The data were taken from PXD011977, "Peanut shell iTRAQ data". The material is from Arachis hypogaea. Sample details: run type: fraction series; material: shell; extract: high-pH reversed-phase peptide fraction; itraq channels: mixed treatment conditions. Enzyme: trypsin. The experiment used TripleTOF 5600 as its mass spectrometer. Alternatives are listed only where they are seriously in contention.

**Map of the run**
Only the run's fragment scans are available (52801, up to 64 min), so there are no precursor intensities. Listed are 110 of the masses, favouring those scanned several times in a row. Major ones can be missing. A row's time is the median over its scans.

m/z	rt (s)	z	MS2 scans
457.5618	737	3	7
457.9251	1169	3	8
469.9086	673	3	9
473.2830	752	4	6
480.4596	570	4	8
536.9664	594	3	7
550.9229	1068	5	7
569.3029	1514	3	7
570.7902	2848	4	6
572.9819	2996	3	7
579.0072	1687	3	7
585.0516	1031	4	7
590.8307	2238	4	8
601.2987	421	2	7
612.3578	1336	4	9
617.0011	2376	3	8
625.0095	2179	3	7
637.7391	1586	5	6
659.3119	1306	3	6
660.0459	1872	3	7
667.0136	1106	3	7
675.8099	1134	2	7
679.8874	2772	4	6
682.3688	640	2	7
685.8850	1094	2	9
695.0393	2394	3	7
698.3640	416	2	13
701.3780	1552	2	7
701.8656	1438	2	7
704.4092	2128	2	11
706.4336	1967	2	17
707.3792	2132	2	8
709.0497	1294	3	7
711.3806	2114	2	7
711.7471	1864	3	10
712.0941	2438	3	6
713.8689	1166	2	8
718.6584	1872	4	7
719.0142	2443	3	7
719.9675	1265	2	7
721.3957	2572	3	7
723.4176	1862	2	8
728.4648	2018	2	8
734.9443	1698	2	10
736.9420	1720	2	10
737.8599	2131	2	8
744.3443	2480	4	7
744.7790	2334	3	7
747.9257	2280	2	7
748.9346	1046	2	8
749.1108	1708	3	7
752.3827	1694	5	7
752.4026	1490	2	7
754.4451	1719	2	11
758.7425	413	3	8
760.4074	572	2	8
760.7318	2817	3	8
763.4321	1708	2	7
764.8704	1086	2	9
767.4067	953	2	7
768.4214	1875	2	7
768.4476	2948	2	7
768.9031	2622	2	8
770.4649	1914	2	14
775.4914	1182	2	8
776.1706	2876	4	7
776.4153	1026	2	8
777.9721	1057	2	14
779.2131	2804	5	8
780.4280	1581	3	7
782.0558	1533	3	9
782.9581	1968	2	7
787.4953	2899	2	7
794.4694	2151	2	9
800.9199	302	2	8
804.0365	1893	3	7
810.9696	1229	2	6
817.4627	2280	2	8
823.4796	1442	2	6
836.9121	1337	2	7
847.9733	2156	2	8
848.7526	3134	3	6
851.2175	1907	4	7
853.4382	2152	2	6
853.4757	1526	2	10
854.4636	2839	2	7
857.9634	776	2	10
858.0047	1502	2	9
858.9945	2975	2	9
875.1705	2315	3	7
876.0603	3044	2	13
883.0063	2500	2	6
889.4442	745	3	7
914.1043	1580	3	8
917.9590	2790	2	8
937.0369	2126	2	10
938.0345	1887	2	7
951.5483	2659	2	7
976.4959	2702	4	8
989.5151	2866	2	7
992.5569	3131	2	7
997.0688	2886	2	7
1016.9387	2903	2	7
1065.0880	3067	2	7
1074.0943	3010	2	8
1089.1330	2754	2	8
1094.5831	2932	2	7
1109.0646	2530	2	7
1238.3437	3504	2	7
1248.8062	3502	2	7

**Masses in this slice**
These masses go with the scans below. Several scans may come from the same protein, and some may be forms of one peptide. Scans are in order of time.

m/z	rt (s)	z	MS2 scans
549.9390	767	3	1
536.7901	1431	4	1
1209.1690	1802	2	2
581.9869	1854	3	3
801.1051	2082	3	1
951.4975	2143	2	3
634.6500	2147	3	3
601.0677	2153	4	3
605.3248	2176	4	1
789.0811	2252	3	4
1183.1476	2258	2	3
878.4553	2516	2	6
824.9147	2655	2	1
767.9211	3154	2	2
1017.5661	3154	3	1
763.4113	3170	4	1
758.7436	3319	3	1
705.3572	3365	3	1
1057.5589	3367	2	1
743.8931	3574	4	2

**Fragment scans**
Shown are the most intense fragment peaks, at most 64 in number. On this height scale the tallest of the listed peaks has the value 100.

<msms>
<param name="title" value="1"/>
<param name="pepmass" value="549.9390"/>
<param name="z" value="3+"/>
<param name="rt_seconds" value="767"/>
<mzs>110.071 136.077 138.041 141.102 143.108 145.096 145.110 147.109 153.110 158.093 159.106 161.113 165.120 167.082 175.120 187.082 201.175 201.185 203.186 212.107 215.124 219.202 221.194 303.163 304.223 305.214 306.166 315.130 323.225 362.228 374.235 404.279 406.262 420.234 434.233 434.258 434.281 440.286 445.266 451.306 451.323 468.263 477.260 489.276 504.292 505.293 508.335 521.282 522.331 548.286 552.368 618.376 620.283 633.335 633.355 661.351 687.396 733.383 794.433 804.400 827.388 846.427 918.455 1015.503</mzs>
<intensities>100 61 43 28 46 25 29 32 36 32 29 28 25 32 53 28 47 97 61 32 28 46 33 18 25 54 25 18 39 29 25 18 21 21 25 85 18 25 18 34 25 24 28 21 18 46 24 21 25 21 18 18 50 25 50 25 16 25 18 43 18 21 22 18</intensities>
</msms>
Best match: [+304.2054]-EAQPNAIANEMR (confidence 0.99)
From: Eukaryotic translation initiation factor 6 (EIF6, A0A444XPN3)
Peak identities: 158.09 [y1-NH3], 175.12 [y1], 305.21 [intact tag], 315.13 [ANE internal], 406.26 [a1], 434.26 [b1], 505.29 [b2], 620.28 [y5], 633.36 [b3], 804.40 [y7], 918.46 [y8], 1015.50 [y9]

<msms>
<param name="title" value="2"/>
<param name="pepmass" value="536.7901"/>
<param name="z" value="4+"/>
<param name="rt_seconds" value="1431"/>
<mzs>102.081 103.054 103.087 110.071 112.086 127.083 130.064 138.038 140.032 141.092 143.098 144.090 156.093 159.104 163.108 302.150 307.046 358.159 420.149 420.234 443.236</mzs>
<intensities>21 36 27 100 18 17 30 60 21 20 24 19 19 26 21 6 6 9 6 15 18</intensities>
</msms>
Best match: not identified

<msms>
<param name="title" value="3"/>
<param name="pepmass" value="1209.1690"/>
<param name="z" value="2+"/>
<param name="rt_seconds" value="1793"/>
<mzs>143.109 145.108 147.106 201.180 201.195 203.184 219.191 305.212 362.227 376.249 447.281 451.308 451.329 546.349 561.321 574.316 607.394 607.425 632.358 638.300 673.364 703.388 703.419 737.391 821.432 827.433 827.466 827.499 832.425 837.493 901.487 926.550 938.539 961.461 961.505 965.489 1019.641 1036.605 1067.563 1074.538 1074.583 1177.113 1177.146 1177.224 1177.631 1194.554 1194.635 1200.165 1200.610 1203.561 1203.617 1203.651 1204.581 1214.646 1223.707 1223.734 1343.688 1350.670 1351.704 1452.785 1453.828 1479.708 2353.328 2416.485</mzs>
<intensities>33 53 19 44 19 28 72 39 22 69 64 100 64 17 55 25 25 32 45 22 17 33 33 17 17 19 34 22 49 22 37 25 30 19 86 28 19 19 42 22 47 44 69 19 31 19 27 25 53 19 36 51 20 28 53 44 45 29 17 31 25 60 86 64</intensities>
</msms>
Best match: [+304.2054]-GM[+15.9949]EVIDTGAPLSVPVGGATLGR (confidence 0.90)
From: ATP synthase subunit beta, plastid (Ahy_B02g059665, A0A445AGZ1)
Peak identities: 305.21 [intact tag], 362.23 [b1], 574.32 [b3-CH4SO], 638.30 [b3], 737.39 [b4], 827.47 [y9], 901.49 [b6-CH4SO], 926.55 [y10], 965.49 [b6], 1177.15 [p-CH4SO(2+)], 1200.17 [p-H2O(2+)], 1223.71 [y13]

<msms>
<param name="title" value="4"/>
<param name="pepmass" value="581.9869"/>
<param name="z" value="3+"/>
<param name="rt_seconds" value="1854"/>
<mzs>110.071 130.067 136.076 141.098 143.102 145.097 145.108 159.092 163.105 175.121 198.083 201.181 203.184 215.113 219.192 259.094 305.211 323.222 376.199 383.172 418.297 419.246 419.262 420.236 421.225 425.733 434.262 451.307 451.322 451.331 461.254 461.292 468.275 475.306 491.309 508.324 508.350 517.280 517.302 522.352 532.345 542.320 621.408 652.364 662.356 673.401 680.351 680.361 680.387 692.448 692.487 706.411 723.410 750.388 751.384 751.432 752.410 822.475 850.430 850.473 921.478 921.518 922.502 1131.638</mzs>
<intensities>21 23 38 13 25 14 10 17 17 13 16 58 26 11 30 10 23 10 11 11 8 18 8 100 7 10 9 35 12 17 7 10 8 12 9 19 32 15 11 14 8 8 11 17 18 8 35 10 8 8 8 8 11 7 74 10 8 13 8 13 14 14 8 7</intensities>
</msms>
Best match: [+304.2054]-DPYAVAMALGK[+304.2054] (confidence 0.99)
From: SH3 domain-containing protein (Ahy_B03g064569, A0A444ZZW2)
Peak identities: 136.08 [imm(Y)], 305.21 [intact tag], 420.24 [b1], 451.32 [y1], 491.31 [y2-NH3], 517.30 [b2], 621.41 [y3], 652.36 [a3], 662.36 [b3-H2O], 680.35 [b3], 692.45 [y4], 751.38 [b4], 850.47 [b5], 921.48 [b6]

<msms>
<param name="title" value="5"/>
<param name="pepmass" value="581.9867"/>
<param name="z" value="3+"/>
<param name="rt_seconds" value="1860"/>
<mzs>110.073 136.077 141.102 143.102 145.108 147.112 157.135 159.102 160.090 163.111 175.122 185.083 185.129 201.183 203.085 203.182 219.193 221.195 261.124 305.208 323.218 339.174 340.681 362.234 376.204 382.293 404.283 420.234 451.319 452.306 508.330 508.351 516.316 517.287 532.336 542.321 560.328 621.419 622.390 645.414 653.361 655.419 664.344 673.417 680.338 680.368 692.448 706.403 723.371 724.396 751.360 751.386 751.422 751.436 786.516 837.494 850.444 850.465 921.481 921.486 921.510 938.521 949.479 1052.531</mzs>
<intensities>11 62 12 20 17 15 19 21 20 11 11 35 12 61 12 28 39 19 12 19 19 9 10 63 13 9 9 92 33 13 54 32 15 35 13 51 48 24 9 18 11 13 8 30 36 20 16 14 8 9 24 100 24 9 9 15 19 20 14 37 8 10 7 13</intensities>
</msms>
The same precursor as scan 4 and at about the same time. Recurring here: scan 4's b1, b4, b5, y1, y3 and y4.
Best match: [+304.2054]-DPYAVAMALGK[+304.2054] (confidence 0.99)
From: SH3 domain-containing protein (Ahy_B03g064569, A0A444ZZW2)
Peak identities: 136.08 [imm(Y)], 305.21 [intact tag], 420.23 [b1], 451.32 [y1], 508.33 [y2], 517.29 [b2], 621.42 [y3], 680.37 [b3], 692.45 [y4], 751.39 [b4], 850.47 [b5], 921.51 [b6], 1052.53 [b7]

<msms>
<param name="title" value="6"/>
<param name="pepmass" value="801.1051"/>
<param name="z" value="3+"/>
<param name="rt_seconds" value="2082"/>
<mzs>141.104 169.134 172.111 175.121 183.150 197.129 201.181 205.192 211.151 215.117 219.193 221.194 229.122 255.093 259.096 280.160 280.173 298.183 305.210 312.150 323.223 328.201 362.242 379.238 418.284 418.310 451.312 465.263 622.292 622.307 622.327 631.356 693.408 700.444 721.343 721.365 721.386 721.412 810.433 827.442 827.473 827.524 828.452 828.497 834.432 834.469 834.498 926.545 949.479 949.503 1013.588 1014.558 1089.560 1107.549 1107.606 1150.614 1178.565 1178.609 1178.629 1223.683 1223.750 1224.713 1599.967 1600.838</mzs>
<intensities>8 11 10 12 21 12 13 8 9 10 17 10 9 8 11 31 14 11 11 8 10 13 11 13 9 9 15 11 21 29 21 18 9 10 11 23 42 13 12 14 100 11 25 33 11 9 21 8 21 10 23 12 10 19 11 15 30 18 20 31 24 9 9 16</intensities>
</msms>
Best match: [+304.2054]-GMEVIDTGAPLSVPVGGATLGR (confidence 0.99)
From: ATP synthase subunit beta, plastid (Ahy_B02g059665, A0A445AGZ1)
Peak identities: 175.12 [y1], 215.12 [y2-NH3], 328.20 [y3-NH3], 362.24 [b1], 622.33 [b3], 631.36 [y7], 721.39 [b4], 810.43 [y9-NH3], 827.47 [y9], 834.47 [b5], 926.55 [y10], 949.50 [b6], 1013.59 [y11], 1089.56 [b8-H2O], 1107.55 [b8], 1150.61 [a9], 1178.61 [b9]

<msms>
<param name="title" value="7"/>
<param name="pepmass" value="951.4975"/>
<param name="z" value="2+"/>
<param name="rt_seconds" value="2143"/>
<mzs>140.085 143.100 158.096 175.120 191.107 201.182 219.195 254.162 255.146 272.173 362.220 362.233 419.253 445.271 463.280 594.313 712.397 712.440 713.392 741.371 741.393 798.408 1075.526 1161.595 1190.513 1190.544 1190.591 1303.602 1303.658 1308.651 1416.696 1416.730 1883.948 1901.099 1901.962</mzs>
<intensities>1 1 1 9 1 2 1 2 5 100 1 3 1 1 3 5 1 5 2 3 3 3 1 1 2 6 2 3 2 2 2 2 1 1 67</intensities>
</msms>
Best match: [+304.2054]-GTMFGYNDLIVDPR (confidence 0.99)
From: 3-deoxy-8-phosphooctulonate synthase (Ahy_A04g017877, A0A445DCB5)
Peak identities: 175.12 [y1], 254.16 [y2-H2O], 255.15 [y2-NH3], 272.17 [y2], 362.23 [b1], 445.27 [b2-H2O], 463.28 [b2], 594.31 [b3], 712.44 [y6], 741.39 [b4], 798.41 [b5], 1075.53 [b7], 1161.60 [y10], 1190.54 [b8], 1308.65 [y11], 1416.73 [b10]

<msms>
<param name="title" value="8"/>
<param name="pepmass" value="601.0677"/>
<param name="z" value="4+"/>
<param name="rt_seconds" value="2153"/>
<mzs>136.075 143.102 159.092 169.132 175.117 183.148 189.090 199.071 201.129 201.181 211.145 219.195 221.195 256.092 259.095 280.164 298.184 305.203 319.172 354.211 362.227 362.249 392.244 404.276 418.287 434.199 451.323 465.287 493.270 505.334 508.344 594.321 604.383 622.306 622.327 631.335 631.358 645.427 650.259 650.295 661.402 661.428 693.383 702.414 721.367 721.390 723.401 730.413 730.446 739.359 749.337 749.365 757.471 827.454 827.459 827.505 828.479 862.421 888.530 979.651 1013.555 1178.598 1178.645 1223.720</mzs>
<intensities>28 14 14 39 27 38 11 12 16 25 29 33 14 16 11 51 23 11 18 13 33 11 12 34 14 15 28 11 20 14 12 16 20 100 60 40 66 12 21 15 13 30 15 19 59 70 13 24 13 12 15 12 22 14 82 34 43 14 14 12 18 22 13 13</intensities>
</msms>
The same neutral mass as scan 6, in a different charge state. Shared peaks include that scan's b3, b4, b9, y1, y7 and y9.
Best match: [+304.2054]-GMEVIDTGAPLSVPVGGATLGR (confidence 0.90)
From: ATP synthase subunit beta, plastid (Ahy_B02g059665, A0A445AGZ1)
Peak identities: 175.12 [y1], 362.23 [b1], 465.29 [a2], 493.27 [b2], 594.32 [a3], 622.33 [b3], 631.36 [y7], 693.38 [a4], 721.39 [b4], 730.41 [y8], 827.46 [y9], 1013.56 [y11], 1178.60 [b9], 1223.72 [y13]

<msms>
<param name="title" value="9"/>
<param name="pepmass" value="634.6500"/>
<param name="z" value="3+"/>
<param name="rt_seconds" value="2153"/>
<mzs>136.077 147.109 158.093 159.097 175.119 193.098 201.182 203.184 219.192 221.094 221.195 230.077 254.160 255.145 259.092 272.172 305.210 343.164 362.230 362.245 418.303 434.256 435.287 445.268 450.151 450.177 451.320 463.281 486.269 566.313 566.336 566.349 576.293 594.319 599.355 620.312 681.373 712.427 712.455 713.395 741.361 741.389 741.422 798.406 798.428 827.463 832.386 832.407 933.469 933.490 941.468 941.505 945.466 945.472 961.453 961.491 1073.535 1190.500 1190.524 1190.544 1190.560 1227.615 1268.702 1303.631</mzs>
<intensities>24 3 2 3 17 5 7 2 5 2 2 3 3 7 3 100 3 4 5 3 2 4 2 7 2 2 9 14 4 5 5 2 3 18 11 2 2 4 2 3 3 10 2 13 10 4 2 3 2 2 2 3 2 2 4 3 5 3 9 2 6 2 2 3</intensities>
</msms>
The same neutral mass as scan 7, in a different charge state and at about the same time. Recurring here: scan 7's b2, b3, b4, b5, b8, y1, y2 and y6.
Best match: [+304.2054]-GTMFGYNDLIVDPR (confidence 0.99)
From: 3-deoxy-8-phosphooctulonate synthase (Ahy_A04g017877, A0A445DCB5)
Peak identities: 136.08 [imm(Y)], 158.09 [y1-NH3], 175.12 [y1], 193.10 [GY-CO internal], 221.09 [GY internal], 230.08 [ND internal], 254.16 [y2-H2O], 255.15 [y2-NH3], 272.17 [y2], 343.16 [NDL internal], 362.23 [b1], 435.29 [a2], 445.27 [b2-H2O], 463.28 [b2], 486.27 [y4], 566.34 [a3], 594.32 [b3], 599.36 [y5], 712.43 [y6], 713.40 [a4], 741.39 [b4], 798.41 [b5], 827.46 [y7], 941.51 [y8], 1190.54 [b8], 1303.63 [b9]

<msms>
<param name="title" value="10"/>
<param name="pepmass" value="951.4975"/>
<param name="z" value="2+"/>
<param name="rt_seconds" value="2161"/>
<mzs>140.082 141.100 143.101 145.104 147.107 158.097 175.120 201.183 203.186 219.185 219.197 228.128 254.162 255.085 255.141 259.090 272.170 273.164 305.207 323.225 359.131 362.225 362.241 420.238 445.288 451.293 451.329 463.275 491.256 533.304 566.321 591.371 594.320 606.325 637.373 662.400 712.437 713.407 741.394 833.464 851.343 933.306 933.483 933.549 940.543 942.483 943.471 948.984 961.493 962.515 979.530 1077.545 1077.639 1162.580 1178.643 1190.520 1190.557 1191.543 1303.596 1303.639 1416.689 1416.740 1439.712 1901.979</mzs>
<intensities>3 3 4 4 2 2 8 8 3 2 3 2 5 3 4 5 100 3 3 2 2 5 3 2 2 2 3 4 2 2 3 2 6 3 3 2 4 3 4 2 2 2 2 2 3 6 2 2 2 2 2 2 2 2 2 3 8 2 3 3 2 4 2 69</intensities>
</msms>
The same precursor as scan 7 and at about the same time. Recurring here: that scan's b1, b2, b3, b4, b8, y1, y2 and y6.
Best match: [+304.2054]-GTMFGYNDLIVDPR (confidence 0.99)
From: 3-deoxy-8-phosphooctulonate synthase (Ahy_A04g017877, A0A445DCB5)
Peak identities: 175.12 [y1], 254.16 [y2-H2O], 255.14 [y2-NH3], 272.17 [y2], 362.24 [b1], 463.28 [b2], 566.32 [a3], 594.32 [b3], 712.44 [y6], 741.39 [b4], 933.48 [a6], 942.48 [p-H2O(2+)], 943.47 [b6-H2O], 961.49 [b6], 1190.56 [b8], 1303.64 [b9], 1416.69 [b10], 1439.71 [y12], 1901.98 [p]

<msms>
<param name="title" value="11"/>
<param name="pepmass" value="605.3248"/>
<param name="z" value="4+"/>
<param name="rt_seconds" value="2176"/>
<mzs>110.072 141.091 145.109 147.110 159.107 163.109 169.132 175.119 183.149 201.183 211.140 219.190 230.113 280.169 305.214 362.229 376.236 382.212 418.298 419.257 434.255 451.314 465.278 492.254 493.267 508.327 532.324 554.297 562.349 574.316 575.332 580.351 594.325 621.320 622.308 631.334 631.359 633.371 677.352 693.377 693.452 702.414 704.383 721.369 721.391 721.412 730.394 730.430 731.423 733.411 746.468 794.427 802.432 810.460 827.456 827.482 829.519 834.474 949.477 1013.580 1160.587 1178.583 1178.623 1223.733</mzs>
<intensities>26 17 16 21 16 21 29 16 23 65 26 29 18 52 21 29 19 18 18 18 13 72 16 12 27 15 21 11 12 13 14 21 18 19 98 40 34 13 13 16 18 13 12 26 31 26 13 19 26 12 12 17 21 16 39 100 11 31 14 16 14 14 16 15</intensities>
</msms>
Best match: [+304.2054]-GMEVIDTGAP[+15.9949]LSVPVGGATLGR isolated at M+1 (confidence 0.55)
From: ATP synthase subunit beta, plastid (Ahy_B02g059665, A0A445AGZ1), if the peptide is right
Peak identities: 175.12 [y1], 230.11 [TGA internal], 305.21 [intact tag], 362.23 [b1], 382.21 [PVGGA internal], 465.28 [a2], 493.27 [b2], 594.33 [a3], 622.31 [b3], 631.36 [y7], 721.39 [b4], 730.43 [y8], 810.46 [y9-NH3], 827.48 [y9], 834.47 [b5], 1013.58 [y11], 1160.59 [b9-H2O], 1178.58 [b9]

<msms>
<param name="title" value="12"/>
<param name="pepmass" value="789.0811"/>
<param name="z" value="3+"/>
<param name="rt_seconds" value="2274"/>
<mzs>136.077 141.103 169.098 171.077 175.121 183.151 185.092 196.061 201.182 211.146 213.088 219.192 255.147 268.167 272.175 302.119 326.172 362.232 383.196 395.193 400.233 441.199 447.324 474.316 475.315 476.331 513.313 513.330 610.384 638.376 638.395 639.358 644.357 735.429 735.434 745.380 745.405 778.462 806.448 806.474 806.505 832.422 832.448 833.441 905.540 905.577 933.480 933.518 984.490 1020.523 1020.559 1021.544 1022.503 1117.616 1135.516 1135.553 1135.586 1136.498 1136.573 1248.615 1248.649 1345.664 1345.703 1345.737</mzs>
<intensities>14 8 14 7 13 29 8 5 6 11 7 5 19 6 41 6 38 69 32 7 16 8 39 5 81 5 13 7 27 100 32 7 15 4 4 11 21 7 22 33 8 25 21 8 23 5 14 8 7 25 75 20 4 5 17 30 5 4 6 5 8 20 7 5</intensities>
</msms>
Best match: [+304.2054]-GIYPAVDPLDSTSTMLQPR (confidence 0.99)
From: ATP synthase subunit beta, plastid (Ahy_B02g059665, A0A445AGZ1)
Peak identities: 136.08 [imm(Y)], 141.10 [PA-CO internal], 169.10 [PA internal], 175.12 [y1], 183.15 [PL-CO internal], 185.09 [DP-CO internal], 211.15 [PL internal], 213.09 [DP internal], 255.15 [y2-NH3], 268.17 [PAV internal], 272.18 [y2], 326.17 [DPL internal], 362.23 [b1], 383.20 [y3-NH3], 400.23 [y3], 441.20 [DPLD internal], 447.32 [a2], 475.32 [b2], 513.31 [y4], 610.38 [a3], 638.38 [b3], 644.36 [y5], 735.43 [b4], 745.41 [y6], 806.47 [b5], 832.42 [y7], 905.54 [b6], 933.48 [y8], 1020.52 [y9], 1020.56 [b7], 1117.62 [b8], 1135.55 [y10], 1248.62 [y11], 1345.66 [y12], 1345.74 [b10]

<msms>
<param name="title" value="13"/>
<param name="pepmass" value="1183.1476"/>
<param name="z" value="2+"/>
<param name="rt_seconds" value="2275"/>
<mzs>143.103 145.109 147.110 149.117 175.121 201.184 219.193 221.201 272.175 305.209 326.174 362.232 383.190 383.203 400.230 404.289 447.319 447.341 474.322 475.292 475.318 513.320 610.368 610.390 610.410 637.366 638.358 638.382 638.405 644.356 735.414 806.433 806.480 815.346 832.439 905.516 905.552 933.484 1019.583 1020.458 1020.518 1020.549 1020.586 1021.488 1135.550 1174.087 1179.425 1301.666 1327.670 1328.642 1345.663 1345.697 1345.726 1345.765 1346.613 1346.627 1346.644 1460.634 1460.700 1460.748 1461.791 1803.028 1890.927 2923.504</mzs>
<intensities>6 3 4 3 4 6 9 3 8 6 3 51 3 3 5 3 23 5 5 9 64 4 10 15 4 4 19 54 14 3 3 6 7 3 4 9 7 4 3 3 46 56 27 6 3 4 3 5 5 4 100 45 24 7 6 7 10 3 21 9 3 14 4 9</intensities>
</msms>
The same neutral mass as scan 12, at another charge and at about the same time. Recurring here: that scan's y3, y4, y5, y7, y8, y9, y10 and y12.
Best match: [+304.2054]-GIYPAVDPLDSTSTMLQPR (confidence 0.99)
From: ATP synthase subunit beta, plastid (Ahy_B02g059665, A0A445AGZ1)
Peak identities: 175.12 [y1], 272.18 [y2], 362.23 [b1], 383.20 [y3-NH3], 400.23 [y3], 447.32 [a2], 475.32 [b2], 513.32 [y4], 610.39 [a3], 638.38 [b3], 644.36 [y5], 806.48 [b5], 832.44 [y7], 905.55 [b6], 933.48 [y8], 1020.52 [y9], 1020.55 [b7], 1135.55 [y10], 1327.67 [y12-H2O], 1328.64 [y12-NH3], 1345.66 [y12], 1345.73 [b10], 1460.70 [y13], 1890.93 [y17]

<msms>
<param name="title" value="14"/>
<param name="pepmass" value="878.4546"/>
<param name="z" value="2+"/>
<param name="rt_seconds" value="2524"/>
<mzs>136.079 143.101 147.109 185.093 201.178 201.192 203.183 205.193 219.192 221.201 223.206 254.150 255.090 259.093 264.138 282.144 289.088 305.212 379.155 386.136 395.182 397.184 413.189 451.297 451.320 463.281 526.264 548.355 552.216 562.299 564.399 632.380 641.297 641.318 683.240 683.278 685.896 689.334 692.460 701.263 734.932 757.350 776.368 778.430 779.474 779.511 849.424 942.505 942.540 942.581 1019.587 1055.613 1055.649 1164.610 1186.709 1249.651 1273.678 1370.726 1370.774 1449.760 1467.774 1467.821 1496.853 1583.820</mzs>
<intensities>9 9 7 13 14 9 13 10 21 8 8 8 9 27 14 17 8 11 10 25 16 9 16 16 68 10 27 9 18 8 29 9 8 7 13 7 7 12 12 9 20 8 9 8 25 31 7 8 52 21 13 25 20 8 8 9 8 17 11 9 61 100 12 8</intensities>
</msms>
Best match: [+42.0106]-MDPPSMLYSQLK[+304.2054] (confidence 0.99)
From: 3-deoxy-8-phosphooctulonate synthase (Ahy_A04g017877, A0A445DCB5)
Peak identities: 282.14 [PPS internal], 289.09 [b2], 305.21 [intact tag], 386.14 [b3], 413.19 [PPSM internal], 451.32 [y1], 552.22 [b5-H2O], 564.40 [y2], 683.24 [b6-H2O], 685.90 [y9(2+)], 689.33 [PPSMLY internal], 692.46 [y3], 701.26 [b6], 942.54 [y5], 1055.65 [y6], 1370.77 [y9], 1467.82 [y10]

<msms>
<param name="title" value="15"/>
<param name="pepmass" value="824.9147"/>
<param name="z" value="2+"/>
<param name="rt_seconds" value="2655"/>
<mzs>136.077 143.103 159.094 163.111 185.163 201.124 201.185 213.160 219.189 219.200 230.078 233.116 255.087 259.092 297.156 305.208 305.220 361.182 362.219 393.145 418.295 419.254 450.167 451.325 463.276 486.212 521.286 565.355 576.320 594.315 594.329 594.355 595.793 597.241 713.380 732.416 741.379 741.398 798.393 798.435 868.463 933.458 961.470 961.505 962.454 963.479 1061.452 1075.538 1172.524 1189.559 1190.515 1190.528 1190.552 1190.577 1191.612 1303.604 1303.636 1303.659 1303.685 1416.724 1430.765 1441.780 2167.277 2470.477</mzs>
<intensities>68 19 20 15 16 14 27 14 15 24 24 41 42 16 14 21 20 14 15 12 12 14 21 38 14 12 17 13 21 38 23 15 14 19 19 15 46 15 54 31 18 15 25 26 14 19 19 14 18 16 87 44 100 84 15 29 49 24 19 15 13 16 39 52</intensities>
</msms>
Relative to scan 9, the neutral mass is about 253.11 Da lighter. Shared peaks include scan 9's b2, b3, b4, b8 and b9.
Best match: [+304.2054]-GTMFGYNDLIVD (confidence 0.99)
From: 3-deoxy-8-phosphooctulonate synthase (Ahy_A04g017877, A0A445DCB5)
Peak identities: 136.08 [imm(Y)], 233.12 [y2], 393.15 [YND internal], 450.17 [GYND internal], 463.28 [b2], 576.32 [b3-H2O], 594.33 [b3], 741.40 [b4], 961.47 [b6], 1075.54 [b7], 1172.52 [b8-H2O], 1190.55 [b8], 1303.64 [b9], 1416.72 [b10]

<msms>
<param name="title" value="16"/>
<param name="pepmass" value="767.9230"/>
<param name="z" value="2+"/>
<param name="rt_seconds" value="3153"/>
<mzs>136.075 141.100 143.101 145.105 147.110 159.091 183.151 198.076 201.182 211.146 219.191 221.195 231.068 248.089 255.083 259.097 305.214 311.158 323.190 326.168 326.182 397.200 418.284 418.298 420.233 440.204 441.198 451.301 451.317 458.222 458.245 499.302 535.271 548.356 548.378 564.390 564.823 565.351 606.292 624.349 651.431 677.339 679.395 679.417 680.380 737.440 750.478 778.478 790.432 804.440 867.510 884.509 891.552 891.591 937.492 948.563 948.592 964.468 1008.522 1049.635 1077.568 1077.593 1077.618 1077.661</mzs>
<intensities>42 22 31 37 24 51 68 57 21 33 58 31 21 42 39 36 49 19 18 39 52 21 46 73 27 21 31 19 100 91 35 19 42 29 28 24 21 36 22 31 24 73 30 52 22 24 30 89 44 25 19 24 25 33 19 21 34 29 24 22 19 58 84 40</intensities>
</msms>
Best match: [+304.2054]-IFNVLGEPIDN (confidence 0.99)
From: ATP synthase subunit beta, plastid (Ahy_B02g059665, A0A445AGZ1)
Peak identities: 248.09 [y2], 305.21 [intact tag], 418.30 [b1], 441.20 [y4-NH3], 458.22 [y4], 679.42 [b3], 750.48 [a4], 778.48 [b4], 891.55 [b5], 948.59 [b6], 1049.64 [a7], 1077.62 [b7]

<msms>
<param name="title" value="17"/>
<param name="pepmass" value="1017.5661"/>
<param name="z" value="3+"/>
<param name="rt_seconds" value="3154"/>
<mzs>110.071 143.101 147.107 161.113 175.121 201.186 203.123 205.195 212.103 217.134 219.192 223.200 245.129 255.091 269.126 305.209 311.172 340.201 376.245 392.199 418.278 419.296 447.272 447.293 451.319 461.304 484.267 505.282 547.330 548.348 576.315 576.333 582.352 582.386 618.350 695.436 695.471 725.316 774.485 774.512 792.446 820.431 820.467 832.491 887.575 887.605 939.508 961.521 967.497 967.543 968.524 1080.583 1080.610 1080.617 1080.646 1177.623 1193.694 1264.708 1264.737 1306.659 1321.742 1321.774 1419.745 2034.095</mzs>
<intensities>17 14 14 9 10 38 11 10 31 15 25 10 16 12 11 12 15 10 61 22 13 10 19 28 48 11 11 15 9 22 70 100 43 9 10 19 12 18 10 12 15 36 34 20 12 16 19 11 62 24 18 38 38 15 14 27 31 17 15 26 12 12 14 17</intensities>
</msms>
Best match: [+304.2054]-AAEPFFLLAGPNVIESEEHIMK[+304.2054] (confidence 0.99)
From: 3-deoxy-8-phosphooctulonate synthase (Ahy_A04g017877, A0A445DCB5)
Peak identities: 110.07 [imm(H)], 269.13 [GPN internal], 311.17 [PNV internal], 376.25 [b1], 392.20 [PFF internal], 419.30 [a2], 447.29 [b2], 451.32 [y1], 505.28 [PFFL internal], 576.33 [b3], 582.35 [y2], 695.44 [y3], 820.47 [b5], 832.49 [y4], 1080.61 [b7], 1177.62 [y7], 1193.69 [b8], 1264.74 [b9], 1306.66 [y8], 1321.74 [b10], 1419.75 [y9]

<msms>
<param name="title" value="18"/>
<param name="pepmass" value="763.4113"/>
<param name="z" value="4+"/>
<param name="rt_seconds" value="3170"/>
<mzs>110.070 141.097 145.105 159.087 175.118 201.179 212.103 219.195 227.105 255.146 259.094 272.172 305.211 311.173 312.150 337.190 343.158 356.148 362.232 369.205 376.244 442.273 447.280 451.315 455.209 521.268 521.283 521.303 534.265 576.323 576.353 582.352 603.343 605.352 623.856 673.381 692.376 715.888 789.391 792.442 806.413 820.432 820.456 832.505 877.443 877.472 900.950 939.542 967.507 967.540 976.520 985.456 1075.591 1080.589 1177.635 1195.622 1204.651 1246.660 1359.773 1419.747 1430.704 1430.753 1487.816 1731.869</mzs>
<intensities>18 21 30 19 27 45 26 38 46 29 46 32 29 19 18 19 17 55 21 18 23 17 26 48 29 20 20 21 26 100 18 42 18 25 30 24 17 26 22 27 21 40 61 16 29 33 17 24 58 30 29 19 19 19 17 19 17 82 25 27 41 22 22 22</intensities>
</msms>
Same neutral mass as scan 17, at another charge and at about the same time. Recurring here: that scan's b3, b5, b7, y1, y2, y4, y7 and y9.
Best match: [+304.2054]-AAEPFFLLAGPNVIESEEHIMK[+304.2054] (confidence 0.99)
From: 3-deoxy-8-phosphooctulonate synthase (Ahy_A04g017877, A0A445DCB5)
Peak identities: 110.07 [imm(H)], 305.21 [intact tag], 376.24 [b1], 447.28 [b2], 451.32 [y1], 576.32 [b3], 582.35 [y2], 673.38 [b4], 820.46 [b5], 832.51 [y4], 967.51 [b6], 1080.59 [b7], 1177.64 [y7], 1419.75 [y9]

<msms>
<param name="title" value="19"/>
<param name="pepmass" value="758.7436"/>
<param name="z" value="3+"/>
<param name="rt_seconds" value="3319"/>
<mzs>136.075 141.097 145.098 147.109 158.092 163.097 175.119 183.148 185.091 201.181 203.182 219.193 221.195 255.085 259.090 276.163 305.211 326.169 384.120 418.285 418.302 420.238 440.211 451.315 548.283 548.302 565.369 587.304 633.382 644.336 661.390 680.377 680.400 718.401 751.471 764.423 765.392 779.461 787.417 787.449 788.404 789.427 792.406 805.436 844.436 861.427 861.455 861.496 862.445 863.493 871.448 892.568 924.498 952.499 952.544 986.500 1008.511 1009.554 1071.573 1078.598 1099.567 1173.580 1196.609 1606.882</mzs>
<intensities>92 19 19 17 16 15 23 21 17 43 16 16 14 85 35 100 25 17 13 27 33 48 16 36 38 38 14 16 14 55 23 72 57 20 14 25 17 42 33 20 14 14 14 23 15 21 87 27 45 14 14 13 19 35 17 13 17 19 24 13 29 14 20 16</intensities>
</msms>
Best match: [+304.2054]-IFN[+0.9840]VLGEPIDNLGPVDTR (confidence 0.99)
From: ATP synthase subunit beta, plastid (Ahy_B02g059665, A0A445AGZ1)
Peak identities: 158.09 [y1-NH3], 175.12 [y1], 276.16 [y2], 305.21 [intact tag], 326.17 [PID internal], 418.30 [b1], 440.21 [PIDN internal], 565.37 [b2], 587.30 [y5], 644.34 [y6], 680.40 [b3], 779.46 [b4], 789.43 [y15-NH3(2+)], 871.45 [y8], 986.50 [y9], 1078.60 [b7], 1099.57 [y10], 1196.61 [y11]

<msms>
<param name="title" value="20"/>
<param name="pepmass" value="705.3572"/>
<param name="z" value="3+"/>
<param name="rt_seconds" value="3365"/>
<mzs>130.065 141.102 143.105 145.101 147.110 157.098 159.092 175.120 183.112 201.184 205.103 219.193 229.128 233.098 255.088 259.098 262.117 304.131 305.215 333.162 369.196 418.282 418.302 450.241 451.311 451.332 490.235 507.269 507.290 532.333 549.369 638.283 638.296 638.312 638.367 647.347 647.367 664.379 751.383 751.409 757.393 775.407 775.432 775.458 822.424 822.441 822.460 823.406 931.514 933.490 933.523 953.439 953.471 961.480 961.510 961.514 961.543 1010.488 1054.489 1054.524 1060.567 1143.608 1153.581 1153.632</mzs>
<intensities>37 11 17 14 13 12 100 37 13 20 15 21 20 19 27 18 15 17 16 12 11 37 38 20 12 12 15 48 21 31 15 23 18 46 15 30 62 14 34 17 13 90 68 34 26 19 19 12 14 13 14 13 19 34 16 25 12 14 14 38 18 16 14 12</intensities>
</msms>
Best match: [+304.2054]-LNDQWVTMALMGGFAR (confidence 0.99)
From: a variant or close relative of ATP synthase subunit beta, plastid (Ahy_B02g059665, A0A445AGZ1)
Peak identities: 159.09 [imm(W)], 175.12 [y1], 205.10 [TM-CO internal], 229.13 [y2-NH3], 233.10 [TM internal], 262.12 [GGF internal], 304.13 [TMA internal], 305.22 [intact tag], 418.30 [b1], 450.24 [y4], 490.24 [y5-NH3], 507.27 [y5], 532.33 [b2], 638.31 [y6], 647.37 [b3], 751.38 [y7], 775.43 [b4], 822.42 [y8], 953.47 [y9], 961.51 [b5], 1054.52 [y10], 1060.57 [b6], 1143.61 [b7-H2O], 1153.58 [y11]

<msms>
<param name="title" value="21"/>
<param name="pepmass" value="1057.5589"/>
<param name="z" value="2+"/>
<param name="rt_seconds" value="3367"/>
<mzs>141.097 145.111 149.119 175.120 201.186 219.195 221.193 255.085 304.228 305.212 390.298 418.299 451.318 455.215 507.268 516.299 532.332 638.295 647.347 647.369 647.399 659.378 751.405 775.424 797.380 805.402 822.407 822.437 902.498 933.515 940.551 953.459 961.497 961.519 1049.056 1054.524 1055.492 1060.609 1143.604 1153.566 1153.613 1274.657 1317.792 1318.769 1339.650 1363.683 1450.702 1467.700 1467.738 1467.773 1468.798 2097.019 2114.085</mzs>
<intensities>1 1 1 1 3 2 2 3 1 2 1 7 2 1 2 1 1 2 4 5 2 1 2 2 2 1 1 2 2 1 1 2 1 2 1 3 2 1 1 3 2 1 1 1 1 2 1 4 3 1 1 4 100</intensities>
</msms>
Same neutral mass as scan 20, at another charge and at about the same time. Shared peaks include that scan's b4, b5, y1, y5, y8, y9, y10 and y11.
Best match: [+304.2054]-LNDQWVTMALMGGFAR (confidence 0.99)
From: a variant or close relative of ATP synthase subunit beta, plastid (Ahy_B02g059665, A0A445AGZ1)
Peak identities: 175.12 [y1], 305.21 [intact tag], 390.30 [a1], 418.30 [b1], 507.27 [y5], 532.33 [b2], 638.30 [y6], 647.37 [b3], 751.41 [y7], 775.42 [b4], 805.40 [y8-NH3], 822.44 [y8], 933.52 [a5], 953.46 [y9], 961.50 [b5], 1054.52 [y10], 1143.60 [b7-H2O], 1153.57 [y11], 1274.66 [b8-H2O], 1339.65 [y12], 1363.68 [b9], 1450.70 [y13-NH3], 1467.74 [y13], 2114.09 [p]

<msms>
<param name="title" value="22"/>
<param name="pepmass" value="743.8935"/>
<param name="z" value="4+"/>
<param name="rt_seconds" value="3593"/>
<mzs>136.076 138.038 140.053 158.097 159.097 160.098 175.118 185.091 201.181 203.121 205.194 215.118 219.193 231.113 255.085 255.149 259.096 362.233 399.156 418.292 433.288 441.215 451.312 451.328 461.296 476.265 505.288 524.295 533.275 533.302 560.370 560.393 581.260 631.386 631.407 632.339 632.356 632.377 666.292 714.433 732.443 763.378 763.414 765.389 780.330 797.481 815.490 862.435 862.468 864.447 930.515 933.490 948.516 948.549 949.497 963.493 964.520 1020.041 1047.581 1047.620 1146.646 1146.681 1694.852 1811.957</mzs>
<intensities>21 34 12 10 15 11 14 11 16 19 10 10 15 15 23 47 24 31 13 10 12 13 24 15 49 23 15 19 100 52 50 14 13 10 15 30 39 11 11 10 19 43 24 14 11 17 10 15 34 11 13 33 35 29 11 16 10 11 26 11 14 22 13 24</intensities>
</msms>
Best match: not identified

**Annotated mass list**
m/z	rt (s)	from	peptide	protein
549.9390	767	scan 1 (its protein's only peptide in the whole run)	[+304.2054]-EAQPNAIANEMR	EIF6 (rests on one peptide)
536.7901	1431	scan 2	no label	-
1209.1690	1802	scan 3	[+304.2054]-GM[+15.9949]EVIDTGAPLSVPVGGATLGR	ATP synthase subunit beta, plastid (A0A445AGZ1)
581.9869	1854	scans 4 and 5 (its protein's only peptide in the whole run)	[+304.2054]-DPYAVAMALGK[+304.2054]	SH3 domain-containing protein (A0A444ZZW2) (rests on one peptide)
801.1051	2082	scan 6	[+304.2054]-GMEVIDTGAPLSVPVGGATLGR	ATP synthase subunit beta, plastid (A0A445AGZ1)
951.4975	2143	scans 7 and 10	[+304.2054]-GTMFGYNDLIVDPR	3-deoxy-8-phosphooctulonate synthase (A0A445DCB5)
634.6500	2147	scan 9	[+304.2054]-GTMFGYNDLIVDPR	3-deoxy-8-phosphooctulonate synthase (A0A445DCB5)
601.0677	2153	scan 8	[+304.2054]-GMEVIDTGAPLSVPVGGATLGR	ATP synthase subunit beta, plastid (A0A445AGZ1)
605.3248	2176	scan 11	[+304.2054]-GMEVIDTGAP[+15.9949]LSVPVGGATLGR isolated at M+1 (uncertain)	ATP synthase subunit beta, plastid (A0A445AGZ1), if the peptide is right
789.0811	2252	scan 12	[+304.2054]-GIYPAVDPLDSTSTMLQPR	ATP synthase subunit beta, plastid (A0A445AGZ1)
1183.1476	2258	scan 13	[+304.2054]-GIYPAVDPLDSTSTMLQPR	ATP synthase subunit beta, plastid (A0A445AGZ1)
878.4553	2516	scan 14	[+42.0106]-MDPPSMLYSQLK[+304.2054]	3-deoxy-8-phosphooctulonate synthase (A0A445DCB5)
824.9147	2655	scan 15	[+304.2054]-GTMFGYNDLIVD	3-deoxy-8-phosphooctulonate synthase (A0A445DCB5)
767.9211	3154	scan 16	[+304.2054]-IFNVLGEPIDN	ATP synthase subunit beta, plastid (A0A445AGZ1)
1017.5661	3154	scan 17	[+304.2054]-AAEPFFLLAGPNVIESEEHIMK[+304.2054]	3-deoxy-8-phosphooctulonate synthase (A0A445DCB5)
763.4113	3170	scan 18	[+304.2054]-AAEPFFLLAGPNVIESEEHIMK[+304.2054]	3-deoxy-8-phosphooctulonate synthase (A0A445DCB5)
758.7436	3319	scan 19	[+304.2054]-IFN[+0.9840]VLGEPIDNLGPVDTR	ATP synthase subunit beta, plastid (A0A445AGZ1)
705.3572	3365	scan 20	[+304.2054]-LNDQWVTMALMGGFAR	a variant or close relative of ATP synthase subunit beta, plastid (A0A445AGZ1)
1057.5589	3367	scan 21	[+304.2054]-LNDQWVTMALMGGFAR	a variant or close relative of ATP synthase subunit beta, plastid (A0A445AGZ1)
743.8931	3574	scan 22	no label	-

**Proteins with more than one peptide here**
- Scans 3, 6, 8, 12, 13, 16, 19, 20 and 21: 5 peptides of ATP synthase subunit beta, plastid (Ahy_B02g059665, A0A445AGZ1) or of its close relatives. Scan 11 may belong here too.
- Scans 7, 9, 10, 14, 15, 17 and 18: 4 peptides of 3-deoxy-8-phosphooctulonate synthase (Ahy_A04g017877, A0A445DCB5). These scans cover residues 1-34 and 167-180 of its 290 residues.